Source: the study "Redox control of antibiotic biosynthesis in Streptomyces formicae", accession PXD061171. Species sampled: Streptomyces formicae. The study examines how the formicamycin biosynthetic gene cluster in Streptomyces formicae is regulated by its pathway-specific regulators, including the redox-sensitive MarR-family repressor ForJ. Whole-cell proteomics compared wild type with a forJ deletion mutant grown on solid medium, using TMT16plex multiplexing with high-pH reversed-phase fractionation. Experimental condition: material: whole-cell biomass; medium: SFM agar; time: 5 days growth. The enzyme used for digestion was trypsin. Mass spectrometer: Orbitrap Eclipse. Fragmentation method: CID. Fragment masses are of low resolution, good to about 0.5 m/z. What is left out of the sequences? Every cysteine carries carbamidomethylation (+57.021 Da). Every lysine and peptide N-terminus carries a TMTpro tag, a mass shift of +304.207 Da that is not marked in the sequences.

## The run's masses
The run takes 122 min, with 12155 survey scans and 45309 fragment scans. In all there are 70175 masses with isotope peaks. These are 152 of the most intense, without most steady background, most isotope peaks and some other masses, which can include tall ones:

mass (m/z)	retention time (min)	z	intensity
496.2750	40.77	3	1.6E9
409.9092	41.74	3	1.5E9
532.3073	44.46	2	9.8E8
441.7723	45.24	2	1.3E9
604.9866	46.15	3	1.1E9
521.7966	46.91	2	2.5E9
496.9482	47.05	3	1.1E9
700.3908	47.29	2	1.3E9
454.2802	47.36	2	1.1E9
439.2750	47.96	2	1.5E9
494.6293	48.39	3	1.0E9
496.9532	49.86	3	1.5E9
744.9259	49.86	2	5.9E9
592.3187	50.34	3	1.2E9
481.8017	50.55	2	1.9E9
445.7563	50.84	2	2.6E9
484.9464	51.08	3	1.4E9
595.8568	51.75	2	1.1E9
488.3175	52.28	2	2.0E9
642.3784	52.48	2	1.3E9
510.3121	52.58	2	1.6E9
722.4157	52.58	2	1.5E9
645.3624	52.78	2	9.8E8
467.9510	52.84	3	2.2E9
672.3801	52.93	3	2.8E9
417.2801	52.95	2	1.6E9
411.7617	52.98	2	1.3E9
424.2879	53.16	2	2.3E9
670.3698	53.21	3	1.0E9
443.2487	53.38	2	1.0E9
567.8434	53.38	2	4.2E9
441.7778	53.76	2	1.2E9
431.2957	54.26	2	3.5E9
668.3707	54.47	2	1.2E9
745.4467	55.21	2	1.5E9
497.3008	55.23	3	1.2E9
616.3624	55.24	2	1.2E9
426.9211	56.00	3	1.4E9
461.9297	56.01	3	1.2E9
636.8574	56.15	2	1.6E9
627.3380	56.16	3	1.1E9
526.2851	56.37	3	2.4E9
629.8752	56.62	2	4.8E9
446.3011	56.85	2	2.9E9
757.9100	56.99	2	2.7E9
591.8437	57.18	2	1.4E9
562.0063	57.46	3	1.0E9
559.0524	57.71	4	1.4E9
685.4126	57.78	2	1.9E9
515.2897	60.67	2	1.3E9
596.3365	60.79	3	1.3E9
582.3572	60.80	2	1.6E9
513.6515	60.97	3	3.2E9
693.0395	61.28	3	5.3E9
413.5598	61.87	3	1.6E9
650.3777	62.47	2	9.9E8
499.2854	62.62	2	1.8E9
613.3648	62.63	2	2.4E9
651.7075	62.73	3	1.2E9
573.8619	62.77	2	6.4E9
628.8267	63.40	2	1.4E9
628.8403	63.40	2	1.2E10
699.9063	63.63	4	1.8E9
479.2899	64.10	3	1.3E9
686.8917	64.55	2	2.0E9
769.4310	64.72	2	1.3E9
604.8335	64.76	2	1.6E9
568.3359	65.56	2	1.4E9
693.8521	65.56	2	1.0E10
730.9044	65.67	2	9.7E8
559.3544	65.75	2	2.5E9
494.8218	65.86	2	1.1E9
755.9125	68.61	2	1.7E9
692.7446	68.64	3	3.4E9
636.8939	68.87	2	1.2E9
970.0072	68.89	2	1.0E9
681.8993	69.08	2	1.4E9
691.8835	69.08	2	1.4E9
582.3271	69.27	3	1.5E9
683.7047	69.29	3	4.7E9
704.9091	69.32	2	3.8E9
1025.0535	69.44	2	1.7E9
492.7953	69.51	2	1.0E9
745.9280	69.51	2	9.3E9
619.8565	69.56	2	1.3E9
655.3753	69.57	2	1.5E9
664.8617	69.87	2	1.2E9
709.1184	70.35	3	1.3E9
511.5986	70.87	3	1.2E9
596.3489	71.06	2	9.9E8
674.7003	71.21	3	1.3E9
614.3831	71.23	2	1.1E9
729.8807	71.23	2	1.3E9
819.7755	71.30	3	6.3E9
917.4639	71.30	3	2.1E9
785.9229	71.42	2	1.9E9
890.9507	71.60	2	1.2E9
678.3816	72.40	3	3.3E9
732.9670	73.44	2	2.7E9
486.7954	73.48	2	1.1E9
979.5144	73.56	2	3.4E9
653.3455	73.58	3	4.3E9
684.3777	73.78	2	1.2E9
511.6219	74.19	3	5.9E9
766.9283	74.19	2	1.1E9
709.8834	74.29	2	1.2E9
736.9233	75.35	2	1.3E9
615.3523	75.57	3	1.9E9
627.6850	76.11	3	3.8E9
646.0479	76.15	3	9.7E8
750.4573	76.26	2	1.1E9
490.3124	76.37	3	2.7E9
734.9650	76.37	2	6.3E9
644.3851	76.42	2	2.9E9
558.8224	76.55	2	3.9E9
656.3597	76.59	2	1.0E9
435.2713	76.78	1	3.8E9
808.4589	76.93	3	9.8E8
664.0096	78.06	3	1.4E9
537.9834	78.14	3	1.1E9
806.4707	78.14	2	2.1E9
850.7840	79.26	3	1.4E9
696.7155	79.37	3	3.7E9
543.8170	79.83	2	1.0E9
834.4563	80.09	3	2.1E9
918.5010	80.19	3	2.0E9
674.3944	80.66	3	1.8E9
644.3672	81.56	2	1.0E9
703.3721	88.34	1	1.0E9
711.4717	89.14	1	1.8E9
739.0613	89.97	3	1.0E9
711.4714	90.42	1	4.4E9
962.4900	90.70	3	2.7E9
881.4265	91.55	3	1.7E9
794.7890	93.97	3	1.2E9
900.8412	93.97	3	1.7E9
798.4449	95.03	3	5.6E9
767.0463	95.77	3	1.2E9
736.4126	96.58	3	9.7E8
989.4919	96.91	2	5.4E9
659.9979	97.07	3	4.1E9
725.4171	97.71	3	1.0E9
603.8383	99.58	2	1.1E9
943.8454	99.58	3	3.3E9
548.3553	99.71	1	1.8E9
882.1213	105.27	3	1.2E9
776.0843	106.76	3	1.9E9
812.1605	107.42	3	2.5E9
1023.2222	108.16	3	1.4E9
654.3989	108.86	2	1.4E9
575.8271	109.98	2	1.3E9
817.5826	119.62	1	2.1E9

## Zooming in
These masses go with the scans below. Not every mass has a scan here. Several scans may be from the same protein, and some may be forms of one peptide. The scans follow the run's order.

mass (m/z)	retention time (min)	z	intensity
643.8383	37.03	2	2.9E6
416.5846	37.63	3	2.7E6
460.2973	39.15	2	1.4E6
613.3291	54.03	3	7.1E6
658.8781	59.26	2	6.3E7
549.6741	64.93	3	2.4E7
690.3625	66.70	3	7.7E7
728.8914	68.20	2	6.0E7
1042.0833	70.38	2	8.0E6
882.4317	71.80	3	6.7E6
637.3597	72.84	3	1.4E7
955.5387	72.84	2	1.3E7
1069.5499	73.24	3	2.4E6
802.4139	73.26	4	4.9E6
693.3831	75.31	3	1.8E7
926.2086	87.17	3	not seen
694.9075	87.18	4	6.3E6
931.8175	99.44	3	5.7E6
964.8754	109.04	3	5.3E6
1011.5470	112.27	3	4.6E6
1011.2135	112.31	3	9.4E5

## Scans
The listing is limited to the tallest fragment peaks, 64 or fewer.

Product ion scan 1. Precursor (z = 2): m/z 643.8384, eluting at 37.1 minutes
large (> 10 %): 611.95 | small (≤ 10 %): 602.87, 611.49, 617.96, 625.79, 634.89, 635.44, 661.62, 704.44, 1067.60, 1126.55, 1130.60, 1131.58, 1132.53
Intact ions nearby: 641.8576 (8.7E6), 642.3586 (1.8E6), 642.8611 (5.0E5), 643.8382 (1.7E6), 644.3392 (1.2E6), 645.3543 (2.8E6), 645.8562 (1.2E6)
What each peak is:
704.44	b4
634.89	precursor-H2O^2
Suggested sequence: NVSVSSM[Oxidation]SR
Estimated probability: 0.60
From: Ribose ABC transport system, ATP-binding protein RbsA (KY5_6926, A0A291QKE3), if the peptide is right

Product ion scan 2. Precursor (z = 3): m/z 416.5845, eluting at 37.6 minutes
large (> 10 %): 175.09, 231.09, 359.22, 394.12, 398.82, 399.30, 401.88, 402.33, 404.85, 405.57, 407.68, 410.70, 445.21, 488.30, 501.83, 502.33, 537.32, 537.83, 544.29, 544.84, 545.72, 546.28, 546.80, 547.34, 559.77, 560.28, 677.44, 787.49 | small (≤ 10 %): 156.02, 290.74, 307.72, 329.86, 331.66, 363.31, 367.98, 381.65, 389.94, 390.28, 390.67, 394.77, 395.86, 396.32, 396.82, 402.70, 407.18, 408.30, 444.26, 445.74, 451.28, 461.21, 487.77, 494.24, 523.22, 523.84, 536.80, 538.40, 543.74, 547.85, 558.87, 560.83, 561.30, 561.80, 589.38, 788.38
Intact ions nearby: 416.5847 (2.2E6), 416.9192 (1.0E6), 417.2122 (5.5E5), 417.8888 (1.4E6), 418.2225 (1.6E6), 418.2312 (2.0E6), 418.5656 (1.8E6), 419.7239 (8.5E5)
What each peak is:
175.09	y1 +R
359.22	y3 +LA
488.30	y4 +E
589.38	y5 +T
787.49	y7 +PT
394.12	y7^2
461.21	b1 +R
231.09	b1^2
445.21	b5^2
501.83	b6^2 +L
537.32	b7^2 +A
410.70	precursor-H2O^3
788.38	y7 iso1
Suggested sequence: RPTTELAR
Estimated probability: 0.98
From: Putative DNA-binding protein (KY5_1255, A0A291Q431)

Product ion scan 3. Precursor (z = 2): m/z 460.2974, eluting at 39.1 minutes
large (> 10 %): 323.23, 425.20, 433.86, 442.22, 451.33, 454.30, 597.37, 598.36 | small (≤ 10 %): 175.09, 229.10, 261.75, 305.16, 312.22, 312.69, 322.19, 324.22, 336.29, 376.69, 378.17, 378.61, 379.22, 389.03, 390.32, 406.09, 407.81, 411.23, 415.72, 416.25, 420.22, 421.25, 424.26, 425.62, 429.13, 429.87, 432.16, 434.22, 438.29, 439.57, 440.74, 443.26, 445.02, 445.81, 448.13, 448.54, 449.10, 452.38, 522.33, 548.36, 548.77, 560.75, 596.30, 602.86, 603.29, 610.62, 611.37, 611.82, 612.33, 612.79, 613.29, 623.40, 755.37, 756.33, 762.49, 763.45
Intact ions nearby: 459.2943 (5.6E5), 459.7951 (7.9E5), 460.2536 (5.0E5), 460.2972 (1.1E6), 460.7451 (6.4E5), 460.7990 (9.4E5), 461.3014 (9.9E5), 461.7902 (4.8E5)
What each peak is: -
Suggested sequence: unassigned

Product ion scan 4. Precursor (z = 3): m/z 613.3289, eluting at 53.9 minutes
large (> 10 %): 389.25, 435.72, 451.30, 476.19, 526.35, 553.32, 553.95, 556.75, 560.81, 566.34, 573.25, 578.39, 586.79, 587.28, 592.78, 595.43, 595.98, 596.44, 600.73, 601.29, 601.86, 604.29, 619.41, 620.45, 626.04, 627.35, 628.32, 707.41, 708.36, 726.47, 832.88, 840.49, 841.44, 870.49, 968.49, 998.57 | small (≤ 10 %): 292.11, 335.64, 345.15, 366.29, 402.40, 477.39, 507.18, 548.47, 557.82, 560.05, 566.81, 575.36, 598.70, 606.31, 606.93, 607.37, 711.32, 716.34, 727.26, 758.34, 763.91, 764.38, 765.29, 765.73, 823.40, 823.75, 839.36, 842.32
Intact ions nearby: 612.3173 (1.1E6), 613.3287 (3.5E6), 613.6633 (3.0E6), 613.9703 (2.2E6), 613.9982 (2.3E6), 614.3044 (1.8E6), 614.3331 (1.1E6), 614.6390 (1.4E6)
What each peak is:
389.25	y3 +TLR
526.35	y4 +H
627.35	y5 +T
726.47	y6 +V
840.49	y7 +N
968.49	y8 +Q
566.34	y9^2 +Y
578.39	b3 +ATT
707.41	b4 +E
870.49	b5 +Y
998.57	b6 +Q
556.75	b7^2 +N
606.31	b8^2 +V
716.34	b10-H2O^2
628.32	y5 iso1
708.36	b4 iso1
841.44	y7 iso1
Suggested sequence: ATTEYQNVTHTLR
Estimated probability: 0.99
From: Lipoprotein (KY5_4670c, A0A291QDP4)

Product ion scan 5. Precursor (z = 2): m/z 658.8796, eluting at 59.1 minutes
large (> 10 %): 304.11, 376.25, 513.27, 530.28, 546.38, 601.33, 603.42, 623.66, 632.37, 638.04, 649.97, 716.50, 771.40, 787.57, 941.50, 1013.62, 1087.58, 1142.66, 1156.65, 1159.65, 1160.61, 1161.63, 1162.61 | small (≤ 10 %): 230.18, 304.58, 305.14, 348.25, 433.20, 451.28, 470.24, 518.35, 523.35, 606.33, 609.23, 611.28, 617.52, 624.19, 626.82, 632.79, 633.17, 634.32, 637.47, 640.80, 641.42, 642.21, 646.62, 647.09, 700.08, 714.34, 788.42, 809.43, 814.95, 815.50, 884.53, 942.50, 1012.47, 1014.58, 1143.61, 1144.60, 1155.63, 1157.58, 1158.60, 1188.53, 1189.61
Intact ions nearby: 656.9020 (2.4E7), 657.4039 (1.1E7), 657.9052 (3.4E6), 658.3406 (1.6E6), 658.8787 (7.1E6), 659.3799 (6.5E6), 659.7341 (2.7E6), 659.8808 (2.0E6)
What each peak is:
304.11	y2 +ER
530.28	y4 +PE
601.33	y5 +A
714.34	y6 +L
771.40	y7 +G
941.50	y9 +GL
376.25	b1 +A
546.38	b3 +GL
603.42	b4 +G
716.50	b5 +L
787.57	b6 +A
1013.62	b8 +PE
1142.66	b9 +E
513.27	y4-NH3
348.25	a1
518.35	a3
649.97	precursor-H2O^2
788.42	b6 iso1
942.50	y9 iso1
1014.58	b8 iso1
1143.61	b9 iso1
Suggested sequence: AGLGLAPEER
Estimated probability: 0.99
From: Ribose ABC transport system, ATP-binding protein RbsA (KY5_6926, A0A291QKE3)

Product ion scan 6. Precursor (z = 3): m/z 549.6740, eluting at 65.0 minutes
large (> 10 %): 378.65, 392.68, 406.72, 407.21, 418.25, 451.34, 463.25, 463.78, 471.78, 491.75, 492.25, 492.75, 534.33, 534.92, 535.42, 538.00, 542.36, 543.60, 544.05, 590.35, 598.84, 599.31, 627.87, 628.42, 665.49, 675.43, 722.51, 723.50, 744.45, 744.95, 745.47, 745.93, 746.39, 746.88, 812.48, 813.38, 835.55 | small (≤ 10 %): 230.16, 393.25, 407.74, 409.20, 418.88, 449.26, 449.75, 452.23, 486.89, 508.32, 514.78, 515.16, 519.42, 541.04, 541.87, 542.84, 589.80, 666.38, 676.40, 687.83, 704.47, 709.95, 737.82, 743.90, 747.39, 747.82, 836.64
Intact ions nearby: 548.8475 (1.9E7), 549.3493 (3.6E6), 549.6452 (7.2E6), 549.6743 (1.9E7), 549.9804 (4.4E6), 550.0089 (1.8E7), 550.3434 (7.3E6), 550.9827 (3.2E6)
What each peak is:
451.34	y1 +K
665.49	y3 +LT
722.51	y4 +G
835.55	y5 +L
486.89	y6^2 +H
675.43	b3 +LEQ
812.48	b4 +H
406.72	b4^2
463.25	b5^2 +L
491.75	b6^2 +G
598.84	b8^2 +LT
534.33	y2-H2O
704.47	y4-H2O
519.42	a2
418.25	b1 or y5^2
544.05	precursor-H2O^3
452.23	y1 iso1
666.38	y3 iso1
676.40	b3 iso1
723.50	y4 iso1
813.38	b4 iso1
836.64	y5 iso1
Suggested sequence: LEQHLGLTK
Estimated probability: 0.99
From: long-chain-fatty-acyl-CoA reductase (KY5_8106c, A0A291QNK7)

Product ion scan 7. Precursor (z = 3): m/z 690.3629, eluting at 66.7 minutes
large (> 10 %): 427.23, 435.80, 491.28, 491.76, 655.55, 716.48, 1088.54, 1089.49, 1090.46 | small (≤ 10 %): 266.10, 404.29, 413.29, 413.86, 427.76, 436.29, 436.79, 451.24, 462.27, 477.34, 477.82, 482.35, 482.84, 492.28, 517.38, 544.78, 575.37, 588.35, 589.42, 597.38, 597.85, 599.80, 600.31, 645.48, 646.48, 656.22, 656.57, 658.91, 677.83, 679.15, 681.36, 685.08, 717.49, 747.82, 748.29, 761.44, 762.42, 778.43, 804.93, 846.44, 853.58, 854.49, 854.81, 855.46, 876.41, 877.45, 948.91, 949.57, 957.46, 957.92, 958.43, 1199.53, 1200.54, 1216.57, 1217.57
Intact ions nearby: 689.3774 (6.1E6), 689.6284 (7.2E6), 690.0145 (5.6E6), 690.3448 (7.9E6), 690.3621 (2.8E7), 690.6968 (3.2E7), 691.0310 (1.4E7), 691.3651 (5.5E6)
What each peak is:
462.27	y3 +TWR
575.37	y4 +I
761.44	y6 +GE
876.41	y7 +D
1088.54	y9 +PD
1216.57	y10 +Q
404.29	b1 +V
517.38	b2 +L
645.48	b4 +AG
716.48	b5 +A
853.58	b6 +H
427.23	b6^2
491.28	b7^2 +Q
597.38	b9^2 +PD
1199.53	y10-NH3
717.49	b5 iso1
762.42	y6 iso1
854.49	b6 iso1
1200.54	y10-NH3 iso1
Suggested sequence: VLAGAHQPDDGEITWR
Estimated probability: 0.99
From: Ribose ABC transport system, ATP-binding protein RbsA (KY5_6926, A0A291QKE3)

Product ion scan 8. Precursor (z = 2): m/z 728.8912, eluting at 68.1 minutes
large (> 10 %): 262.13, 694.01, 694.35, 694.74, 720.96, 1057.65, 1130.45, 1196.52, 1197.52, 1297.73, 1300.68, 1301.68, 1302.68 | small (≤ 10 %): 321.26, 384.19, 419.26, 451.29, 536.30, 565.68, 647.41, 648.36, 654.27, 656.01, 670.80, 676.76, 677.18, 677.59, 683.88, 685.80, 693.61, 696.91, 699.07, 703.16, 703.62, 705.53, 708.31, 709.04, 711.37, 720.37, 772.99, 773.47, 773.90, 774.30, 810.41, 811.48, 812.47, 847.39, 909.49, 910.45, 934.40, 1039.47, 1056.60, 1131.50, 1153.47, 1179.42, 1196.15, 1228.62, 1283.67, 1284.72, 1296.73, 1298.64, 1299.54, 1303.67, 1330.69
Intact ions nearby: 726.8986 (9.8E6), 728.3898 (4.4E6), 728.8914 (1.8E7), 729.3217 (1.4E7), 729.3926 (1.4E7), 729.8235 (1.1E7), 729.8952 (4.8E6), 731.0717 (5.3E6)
What each peak is:
419.26	b1 +N
909.49	b5
1056.60	b6 +F
384.19	y3-NH3
1039.47	b6-NH3
Suggested sequence: NVEYVFPER
Estimated probability: 0.85
From: Ribose ABC transport system, ATP-binding protein RbsA (KY5_6926, A0A291QKE3)

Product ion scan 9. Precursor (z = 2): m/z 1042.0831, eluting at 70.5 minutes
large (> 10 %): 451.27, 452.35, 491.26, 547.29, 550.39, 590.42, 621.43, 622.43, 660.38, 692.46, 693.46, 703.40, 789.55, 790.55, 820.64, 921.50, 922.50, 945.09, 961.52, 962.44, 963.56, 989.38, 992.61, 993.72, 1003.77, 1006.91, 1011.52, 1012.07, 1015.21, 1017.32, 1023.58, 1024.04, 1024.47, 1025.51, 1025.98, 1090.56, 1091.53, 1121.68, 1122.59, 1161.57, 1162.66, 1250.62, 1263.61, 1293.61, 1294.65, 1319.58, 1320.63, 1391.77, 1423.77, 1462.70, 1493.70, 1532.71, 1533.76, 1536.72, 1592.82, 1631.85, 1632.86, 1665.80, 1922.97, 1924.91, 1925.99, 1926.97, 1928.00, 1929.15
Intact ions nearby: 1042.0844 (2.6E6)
What each peak is:
451.27	y1 +K
550.39	y2 +V
621.43	y3 +A
692.46	y4 +A
820.64	y6 +GA
921.50	y7 +T
992.61	y8 +A
1121.68	y9 +E
1293.61	y11 +GD
547.29	b2 +LE
660.38	b3 +L
789.55	b4 +E
961.52	b6 +GD
1090.56	b7 +E
1161.57	b8 +A
1319.58	b10 +TG
1532.71	b13 +AAA
1631.85	b14 +V
452.35	y1 iso1
790.55	b4 iso1
1091.53	b7 iso1
1320.63	b10 iso1
Suggested sequence: LELEGDEATGAAAVK with an M+1 precursor
Estimated probability: 0.90
Close rivals: M[Oxidation]VAGQEVSAWRPK 0.05
Different peptides fit this precursor.
From: Chaperonin GroEL (groEL, A0A291QB28)

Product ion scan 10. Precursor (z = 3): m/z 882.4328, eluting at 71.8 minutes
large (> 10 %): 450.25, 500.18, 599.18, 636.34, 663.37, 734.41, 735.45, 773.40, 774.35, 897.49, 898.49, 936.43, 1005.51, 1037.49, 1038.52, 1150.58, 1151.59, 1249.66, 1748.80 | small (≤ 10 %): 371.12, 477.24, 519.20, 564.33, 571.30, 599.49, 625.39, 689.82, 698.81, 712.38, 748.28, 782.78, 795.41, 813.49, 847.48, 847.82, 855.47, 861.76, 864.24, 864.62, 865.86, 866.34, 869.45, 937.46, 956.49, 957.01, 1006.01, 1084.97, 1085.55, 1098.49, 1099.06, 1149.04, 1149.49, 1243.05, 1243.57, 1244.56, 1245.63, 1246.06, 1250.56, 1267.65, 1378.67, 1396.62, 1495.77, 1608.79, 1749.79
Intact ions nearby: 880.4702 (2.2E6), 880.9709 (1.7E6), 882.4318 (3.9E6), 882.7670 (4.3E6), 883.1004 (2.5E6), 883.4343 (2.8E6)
What each peak is:
450.25	y4
636.34	y5 +W
773.40	y6 +H
936.43	y7 +Y
1037.49	y8 +T
519.20	y8^2
1150.58	y9 +I
1249.66	y10 +V
1378.67	y11 +E
782.78	y13^2 +GE
1748.80	y15 +PS
956.49	y16^2 +Y
1084.97	y19^2 +SVA
477.24	b2 +GD
564.33	b3 +S
663.37	b4 +V
734.41	b5 +A
897.49	b6 +Y
1267.65	b10
1396.62	b11 +E
698.81	b11^2
1495.77	b12 +V
748.28	b12^2
1608.79	b13 +I
855.47	b14^2 +T
1005.51	b16^2 +YH
1098.49	b17^2 +W
1149.04	b18^2 +T
869.45	a6
735.45	b5 iso1
774.35	y6 iso1
898.49	b6 iso1
937.46	y7 iso1
1038.52	y8 iso1
1151.59	y9 iso1
1250.56	y10 iso1
1749.79	y15 iso1
Suggested sequence: GDSVAYPSGEEVITYHWTSSR
Estimated probability: 0.99
From: Lipoprotein CseA (KY5_4502c, A0A291QCK4)

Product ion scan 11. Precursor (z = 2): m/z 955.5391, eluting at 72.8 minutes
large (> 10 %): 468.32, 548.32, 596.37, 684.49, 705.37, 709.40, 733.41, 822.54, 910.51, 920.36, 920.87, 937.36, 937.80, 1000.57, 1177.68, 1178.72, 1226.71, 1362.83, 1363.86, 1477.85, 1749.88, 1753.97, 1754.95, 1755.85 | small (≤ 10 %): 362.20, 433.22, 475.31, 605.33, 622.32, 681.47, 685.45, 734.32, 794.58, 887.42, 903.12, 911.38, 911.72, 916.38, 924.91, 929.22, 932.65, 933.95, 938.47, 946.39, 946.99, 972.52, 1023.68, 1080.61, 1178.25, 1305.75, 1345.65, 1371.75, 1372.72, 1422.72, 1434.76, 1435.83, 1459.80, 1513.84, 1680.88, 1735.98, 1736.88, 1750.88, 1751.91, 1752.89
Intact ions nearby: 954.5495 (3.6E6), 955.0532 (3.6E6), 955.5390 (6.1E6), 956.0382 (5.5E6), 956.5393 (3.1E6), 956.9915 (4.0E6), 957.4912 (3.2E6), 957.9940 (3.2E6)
What each peak is:
684.49	y6
910.51	y8 +PE
1023.68	y9 +L
1177.68	y11 +PG
1362.83	y13 +GQ
1477.85	y14 +D
433.22	b1 +Q
548.32	b2 +D
605.33	b3 +G
733.41	b4 +Q
887.42	b6 +PG
1000.57	b7 +L
1226.71	b9 +PE
1422.72	b11 +PV
1735.98	b14 +LTV
1459.80	y14-H2O
705.37	a4
972.52	a7
946.39	precursor-H2O^2
685.45	y6 iso1
734.32	b4 iso1
911.38	y8 iso1
1363.86	y13 iso1
1736.88	b14 iso1
Suggested sequence: QDGQPGLPEPVLTVR
Estimated probability: 0.99
From: Ribose ABC transport system, ATP-binding protein RbsA (KY5_6926, A0A291QKE3)

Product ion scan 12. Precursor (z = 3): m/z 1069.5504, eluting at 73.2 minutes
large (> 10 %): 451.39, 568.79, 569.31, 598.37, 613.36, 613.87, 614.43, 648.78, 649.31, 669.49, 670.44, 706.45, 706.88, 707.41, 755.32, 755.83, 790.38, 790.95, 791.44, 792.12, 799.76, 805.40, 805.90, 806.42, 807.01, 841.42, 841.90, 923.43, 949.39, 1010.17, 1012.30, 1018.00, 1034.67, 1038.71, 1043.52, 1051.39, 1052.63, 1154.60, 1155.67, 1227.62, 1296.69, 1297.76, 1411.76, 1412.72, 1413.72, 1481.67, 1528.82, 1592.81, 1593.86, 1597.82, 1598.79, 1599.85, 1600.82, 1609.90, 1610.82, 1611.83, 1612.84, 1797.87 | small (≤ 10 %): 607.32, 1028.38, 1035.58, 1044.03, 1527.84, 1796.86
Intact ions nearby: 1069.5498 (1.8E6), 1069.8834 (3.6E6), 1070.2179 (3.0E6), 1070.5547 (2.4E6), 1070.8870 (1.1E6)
What each peak is:
451.39	y1 +K
598.37	y2 +F
669.49	y3 +A
1227.62	y9
614.43	y9^2
1411.76	y11 +PS
706.45	y11^2
1609.90	y13 +PT
805.90	y13^2
841.42	y14^2 +A
607.32	b3 +TSN
1154.60	b8
1597.82	b13
799.76	b13^2
790.38	b13-H2O^2
1010.17	b18-H2O^2
1296.69	b10 or y10-H2O
Suggested sequence: TSNPYTSVAAETAPTPSGADESVAFK
Estimated probability: 0.90
From: Lipoprotein (KY5_4670c, A0A291QDP4)

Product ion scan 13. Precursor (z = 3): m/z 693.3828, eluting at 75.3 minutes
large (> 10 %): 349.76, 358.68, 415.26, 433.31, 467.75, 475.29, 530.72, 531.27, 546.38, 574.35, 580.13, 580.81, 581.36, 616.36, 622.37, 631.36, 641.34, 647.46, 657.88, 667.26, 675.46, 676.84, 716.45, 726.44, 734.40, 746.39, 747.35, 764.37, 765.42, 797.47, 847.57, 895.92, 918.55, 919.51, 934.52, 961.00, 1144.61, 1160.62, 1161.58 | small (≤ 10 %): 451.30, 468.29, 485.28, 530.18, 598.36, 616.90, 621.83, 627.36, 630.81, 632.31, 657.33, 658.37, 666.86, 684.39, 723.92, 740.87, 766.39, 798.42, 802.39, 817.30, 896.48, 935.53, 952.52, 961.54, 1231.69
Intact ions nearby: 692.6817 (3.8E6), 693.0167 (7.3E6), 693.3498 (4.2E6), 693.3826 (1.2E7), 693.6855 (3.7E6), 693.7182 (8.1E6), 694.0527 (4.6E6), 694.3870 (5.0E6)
What each peak is:
485.28	y3 +YFR
598.36	y4 +L
726.44	y5 +Q
797.47	y6 +A
934.52	y7 +H
467.75	y7^2
1160.62	y9 +PE
580.81	y9^2
1231.69	y10 +A
616.36	y10^2
433.31	b1 +Q
546.38	b2 +L
647.46	b3 +T
734.40	b4 +S
847.57	b5 +L
918.55	b6 +A
1144.61	b8 +PE
641.34	b9^2 +H
676.84	b10^2 +A
740.87	b11^2 +Q
952.52	b14^2 +LYF
716.45	y12^2 or b4-H2O
798.42	y6 iso1
919.51	b6 iso1
935.53	y7 iso1
1161.58	y9 iso1
Suggested sequence: QLTSLAPEHAQLYFR
Estimated probability: 0.99
From: long-chain-fatty-acyl-CoA reductase (KY5_8106c, A0A291QNK7)

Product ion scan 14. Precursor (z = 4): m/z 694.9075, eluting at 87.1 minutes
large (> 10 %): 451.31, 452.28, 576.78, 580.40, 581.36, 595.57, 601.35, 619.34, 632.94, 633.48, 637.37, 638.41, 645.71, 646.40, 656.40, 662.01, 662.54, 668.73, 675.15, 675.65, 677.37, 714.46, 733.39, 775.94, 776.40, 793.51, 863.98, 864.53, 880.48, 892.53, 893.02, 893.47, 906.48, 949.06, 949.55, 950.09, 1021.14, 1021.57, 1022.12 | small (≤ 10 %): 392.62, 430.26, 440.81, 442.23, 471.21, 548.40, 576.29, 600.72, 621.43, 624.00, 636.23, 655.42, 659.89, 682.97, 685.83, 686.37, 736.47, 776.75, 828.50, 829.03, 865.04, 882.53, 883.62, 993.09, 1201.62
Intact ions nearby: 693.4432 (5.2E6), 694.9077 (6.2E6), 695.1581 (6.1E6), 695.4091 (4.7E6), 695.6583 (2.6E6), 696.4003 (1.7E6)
What each peak is:
451.31	y1 +K
580.40	y2 +E
637.37	y3 +G
736.47	y4 +V
793.51	y5 +G
880.48	y6 +S
440.81	y6^2
675.15	y11^2
714.46	b11^2
828.50	b13^2 +DL
863.98	b14^2 +A
892.53	b15^2 +G
949.55	b16^2 +I
619.34	y3-H2O
883.62	b15-H2O^2
452.28	y1 iso1
581.36	y2 iso1
638.41	y3 iso1
Suggested sequence: EIATLRPTAVADLAGISGVGEK
Estimated probability: 0.99
From: DNA helicase RecQ (KY5_4721, A0A291QDG1)

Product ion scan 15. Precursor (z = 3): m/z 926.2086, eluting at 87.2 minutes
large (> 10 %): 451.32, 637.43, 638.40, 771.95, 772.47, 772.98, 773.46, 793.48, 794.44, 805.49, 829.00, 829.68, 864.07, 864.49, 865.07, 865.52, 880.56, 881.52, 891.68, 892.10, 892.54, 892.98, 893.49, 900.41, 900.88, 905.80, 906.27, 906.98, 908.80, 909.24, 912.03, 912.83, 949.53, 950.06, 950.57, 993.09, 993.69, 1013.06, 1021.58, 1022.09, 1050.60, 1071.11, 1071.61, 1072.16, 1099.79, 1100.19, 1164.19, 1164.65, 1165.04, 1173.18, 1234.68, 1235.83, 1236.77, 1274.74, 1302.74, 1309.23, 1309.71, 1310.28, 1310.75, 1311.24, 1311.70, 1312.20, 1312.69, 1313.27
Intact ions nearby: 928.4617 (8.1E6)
Same neutral mass as scan 14, at another charge and at about the same time. Shared peaks include that scan's b15^2, b16^2, y1, y3, y5 and y6.
What each peak is:
451.32	y1 +K
637.43	y3 +GE
793.48	y5 +GV
880.56	y6 +S
993.69	y7 +I
1050.60	y8 +G
1234.68	y10 +LA
771.95	b12^2
864.49	b14^2 +LA
892.98	b15^2 +G
949.53	b16^2 +I
638.40	y3 iso1
Suggested sequence: EIATLRPTAVADLAGISGVGEK
Estimated probability: 0.90
From: DNA helicase RecQ (KY5_4721, A0A291QDG1)

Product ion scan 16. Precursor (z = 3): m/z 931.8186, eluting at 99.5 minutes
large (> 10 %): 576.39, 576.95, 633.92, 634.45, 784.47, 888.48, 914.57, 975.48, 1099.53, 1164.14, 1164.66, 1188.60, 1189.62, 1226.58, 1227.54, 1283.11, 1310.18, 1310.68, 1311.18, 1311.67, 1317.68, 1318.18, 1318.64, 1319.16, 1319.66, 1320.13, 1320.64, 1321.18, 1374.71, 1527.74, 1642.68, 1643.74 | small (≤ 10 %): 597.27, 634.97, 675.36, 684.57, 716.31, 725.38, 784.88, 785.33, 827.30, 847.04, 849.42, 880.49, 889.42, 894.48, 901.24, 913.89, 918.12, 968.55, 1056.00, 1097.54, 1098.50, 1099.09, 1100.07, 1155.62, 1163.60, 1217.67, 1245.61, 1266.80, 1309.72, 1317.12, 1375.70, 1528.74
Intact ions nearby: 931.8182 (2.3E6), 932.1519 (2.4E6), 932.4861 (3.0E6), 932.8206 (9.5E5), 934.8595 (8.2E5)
What each peak is:
576.39	y10^2
1266.80	y11 +D
633.92	y11^2
784.47	y13^2 +WD
849.42	y14^2 +E
913.89	y15^2 +E
1099.53	y20^2
1163.60	y21^2 +E
597.27	b2 +YE
725.38	b4 +GA
968.55	b7 +TAA
1097.54	b8 +E
1226.58	b9 +E
1527.74	b11 +WD
1642.68	b12 +D
1056.00	b16^2
1310.18	b21^2
684.57	y6 or y18-H2O^3
1227.54	b9 iso1
1528.74	b11 iso1
Suggested sequence: YEGATAAEEWDDLVVRPLLADR
Estimated probability: 0.90
From: Putative LysR-family transcriptional regulator (KY5_4854, A0A291QE25)

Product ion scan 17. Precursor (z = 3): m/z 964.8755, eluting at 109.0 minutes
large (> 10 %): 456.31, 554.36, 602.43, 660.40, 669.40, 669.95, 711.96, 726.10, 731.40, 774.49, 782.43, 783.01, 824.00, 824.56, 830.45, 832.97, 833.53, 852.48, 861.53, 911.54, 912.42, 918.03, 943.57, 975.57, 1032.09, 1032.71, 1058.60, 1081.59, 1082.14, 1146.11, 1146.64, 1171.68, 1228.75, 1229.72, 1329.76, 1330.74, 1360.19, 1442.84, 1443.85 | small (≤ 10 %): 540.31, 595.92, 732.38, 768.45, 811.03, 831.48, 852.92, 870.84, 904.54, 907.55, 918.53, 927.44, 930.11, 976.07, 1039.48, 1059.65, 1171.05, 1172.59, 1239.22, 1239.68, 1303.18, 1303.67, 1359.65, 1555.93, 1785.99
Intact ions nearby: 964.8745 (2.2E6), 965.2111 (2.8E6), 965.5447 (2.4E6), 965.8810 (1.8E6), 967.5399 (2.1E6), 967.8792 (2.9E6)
What each peak is:
602.43	y4
731.40	y5 +E
830.45	y6 +V
943.57	y7 +L
1058.60	y8 +D
1171.68	y9 +L
1228.75	y10 +G
1329.76	y11 +T
1442.84	y12 +I
1555.93	y13 +L
1785.99	y15 +TE
774.49	b4
911.54	b5 +H
456.31	b5^2
554.36	b7^2 +PV
669.40	b9^2 +TE
726.10	b10^2 +L
782.43	b11^2 +I
832.97	b12^2 +T
861.53	b13^2 +G
918.03	b14^2 +L
975.57	b15^2 +D
1032.09	b16^2 +L
1081.59	b17^2 +V
1146.11	b18^2 +E
1239.68	b19^2 +W
1303.67	b20^2 +Q
1360.19	b21^2 +L
824.00	b12-H2O^2
852.48	b13-H2O^2
732.38	y5 iso1
831.48	y6 iso1
912.42	b5 iso1
1059.65	y8 iso1
1172.59	y9 iso1
1229.72	y10 iso1
1330.74	y11 iso1
1443.85	y12 iso1
Suggested sequence: LQVEHPVTELITGLDLVEWQLR
Estimated probability: 0.99
From: biotin carboxylase (J4032_30880, A0ABY3WRL7)

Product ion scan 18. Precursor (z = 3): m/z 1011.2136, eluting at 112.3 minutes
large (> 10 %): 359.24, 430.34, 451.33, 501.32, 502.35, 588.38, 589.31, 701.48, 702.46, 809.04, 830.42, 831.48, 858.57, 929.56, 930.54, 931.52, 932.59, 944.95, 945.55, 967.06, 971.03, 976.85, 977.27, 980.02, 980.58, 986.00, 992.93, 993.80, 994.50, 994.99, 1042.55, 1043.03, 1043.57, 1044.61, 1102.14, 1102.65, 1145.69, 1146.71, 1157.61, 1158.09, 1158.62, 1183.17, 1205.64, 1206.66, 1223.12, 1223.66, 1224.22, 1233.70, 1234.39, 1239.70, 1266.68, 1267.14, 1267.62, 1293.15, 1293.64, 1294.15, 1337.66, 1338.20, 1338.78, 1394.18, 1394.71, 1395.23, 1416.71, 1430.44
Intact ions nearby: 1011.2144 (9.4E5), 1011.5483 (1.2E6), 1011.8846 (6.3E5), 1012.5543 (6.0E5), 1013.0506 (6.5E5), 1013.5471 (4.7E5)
What each peak is:
359.24	y3 +LAR
430.34	y4 +A
501.32	y5 +A
588.38	y6 +S
701.48	y7 +L
830.42	y8 +E
931.52	y9 +T
1145.69	y11 +TL
1416.71	y14 +AEA
858.57	b6
929.56	b7 +A
994.50	b18^2
1223.12	b22^2
1337.66	b25^2 +SAA
1394.18	b26^2 +L
1102.65	a9
Suggested sequence: LAGQLAASNGDLAEAEATLTELSAALAR
Estimated probability: 0.90
From: long-chain-fatty-acyl-CoA reductase (KY5_8106c, A0A291QNK7)

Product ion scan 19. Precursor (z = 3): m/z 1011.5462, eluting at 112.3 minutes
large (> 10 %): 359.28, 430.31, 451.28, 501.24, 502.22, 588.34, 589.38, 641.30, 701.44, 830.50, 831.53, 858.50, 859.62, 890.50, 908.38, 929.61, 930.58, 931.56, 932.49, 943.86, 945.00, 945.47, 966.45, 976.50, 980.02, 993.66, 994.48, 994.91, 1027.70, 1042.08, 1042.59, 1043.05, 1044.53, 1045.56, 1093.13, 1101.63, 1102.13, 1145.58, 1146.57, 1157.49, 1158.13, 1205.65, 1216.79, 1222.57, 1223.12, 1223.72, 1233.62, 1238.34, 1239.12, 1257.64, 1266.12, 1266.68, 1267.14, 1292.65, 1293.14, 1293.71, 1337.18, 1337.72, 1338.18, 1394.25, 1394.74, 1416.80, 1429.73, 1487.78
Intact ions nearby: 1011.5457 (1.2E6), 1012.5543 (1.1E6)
What each peak is:
359.28	y3 +LAR
430.31	y4 +A
501.24	y5 +A
588.34	y6 +S
701.44	y7 +L
830.50	y8 +E
931.56	y9 +T
1044.53	y10 +L
1145.58	y11 +T
1216.79	y12 +A
1416.80	y14 +AE
858.50	b6
929.61	b7 +A
908.38	b16^2
1101.63	b20^2
1223.12	b22^2 +EL
1266.12	b23^2 +S
1337.18	b25^2 +AA
1042.08	b19-H2O^2
589.38	y6 iso1
831.53	y8 iso1
930.58	b7 iso1
932.49	y9 iso1
Suggested sequence: LAGQLAASNGDLAEAEATLTELSAALAR with an M+1 precursor
Estimated probability: 0.70
Close rivals: LAGQLAASN[Deamidated]GDLAEAEATLTELSAALAR 0.15
The extra dalton could be deamidation or an isotope peak.
From: long-chain-fatty-acyl-CoA reductase (KY5_8106c, A0A291QNK7)

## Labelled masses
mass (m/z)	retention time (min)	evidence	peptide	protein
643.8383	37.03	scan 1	NVSVSSM[Oxidation]SR (uncertain)	Ribose ABC transport system, ATP-binding protein RbsA (A0A291QKE3), if the peptide is right
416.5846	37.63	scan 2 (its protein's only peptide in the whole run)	RPTTELAR	Putative DNA-binding protein (A0A291Q431) (rests on one peptide)
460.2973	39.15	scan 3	unknown	-
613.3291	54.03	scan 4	ATTEYQNVTHTLR	Lipoprotein (A0A291QDP4)
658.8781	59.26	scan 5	AGLGLAPEER	Ribose ABC transport system, ATP-binding protein RbsA (A0A291QKE3)
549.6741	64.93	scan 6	LEQHLGLTK	long-chain-fatty-acyl-CoA reductase (A0A291QNK7)
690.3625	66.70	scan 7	VLAGAHQPDDGEITWR	Ribose ABC transport system, ATP-binding protein RbsA (A0A291QKE3)
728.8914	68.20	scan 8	NVEYVFPER	Ribose ABC transport system, ATP-binding protein RbsA (A0A291QKE3)
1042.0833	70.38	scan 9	LELEGDEATGAAAVK with an M+1 precursor	groEL
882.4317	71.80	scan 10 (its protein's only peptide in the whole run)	GDSVAYPSGEEVITYHWTSSR	Lipoprotein CseA (A0A291QCK4) (rests on one peptide)
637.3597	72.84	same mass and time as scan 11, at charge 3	QDGQPGLPEPVLTVR	Ribose ABC transport system, ATP-binding protein RbsA (A0A291QKE3)
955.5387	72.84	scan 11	QDGQPGLPEPVLTVR	Ribose ABC transport system, ATP-binding protein RbsA (A0A291QKE3)
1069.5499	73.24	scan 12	TSNPYTSVAAETAPTPSGADESVAFK	Lipoprotein (A0A291QDP4)
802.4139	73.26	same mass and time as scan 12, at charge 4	TSNPYTSVAAETAPTPSGADESVAFK	Lipoprotein (A0A291QDP4)
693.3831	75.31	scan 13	QLTSLAPEHAQLYFR	long-chain-fatty-acyl-CoA reductase (A0A291QNK7)
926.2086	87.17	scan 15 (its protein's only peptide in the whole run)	EIATLRPTAVADLAGISGVGEK	DNA helicase RecQ (A0A291QDG1) (rests on one peptide)
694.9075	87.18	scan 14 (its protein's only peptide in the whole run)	EIATLRPTAVADLAGISGVGEK	DNA helicase RecQ (A0A291QDG1) (rests on one peptide)
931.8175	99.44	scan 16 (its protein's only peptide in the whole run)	YEGATAAEEWDDLVVRPLLADR	Putative LysR-family transcriptional regulator (A0A291QE25) (rests on one peptide)
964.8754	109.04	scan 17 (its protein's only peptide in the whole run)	LQVEHPVTELITGLDLVEWQLR	biotin carboxylase (A0ABY3WRL7) (rests on one peptide)
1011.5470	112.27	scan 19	LAGQLAASNGDLAEAEATLTELSAALAR with an M+1 precursor (uncertain)	long-chain-fatty-acyl-CoA reductase (A0A291QNK7)
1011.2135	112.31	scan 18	LAGQLAASNGDLAEAEATLTELSAALAR	long-chain-fatty-acyl-CoA reductase (A0A291QNK7)

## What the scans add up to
- Scans 4 and 12: 2 peptides of Lipoprotein (KY5_4670c, A0A291QDP4). These scans cover residues 167-205 of its 249 residues.
- Scans 5, 7, 8 and 11: 4 peptides of Ribose ABC transport system, ATP-binding protein RbsA (KY5_6926, A0A291QKE3). These scans cover residues 52-67, 246-254, 262-276 and 343-352 of its 513 residues. Scan 1 may belong here too.
- Scans 6, 13, 18 and 19: 3 peptides of long-chain-fatty-acyl-CoA reductase (KY5_8106c, A0A291QNK7). These scans cover residues 82-109, 350-358 and 502-516 of its 867 residues.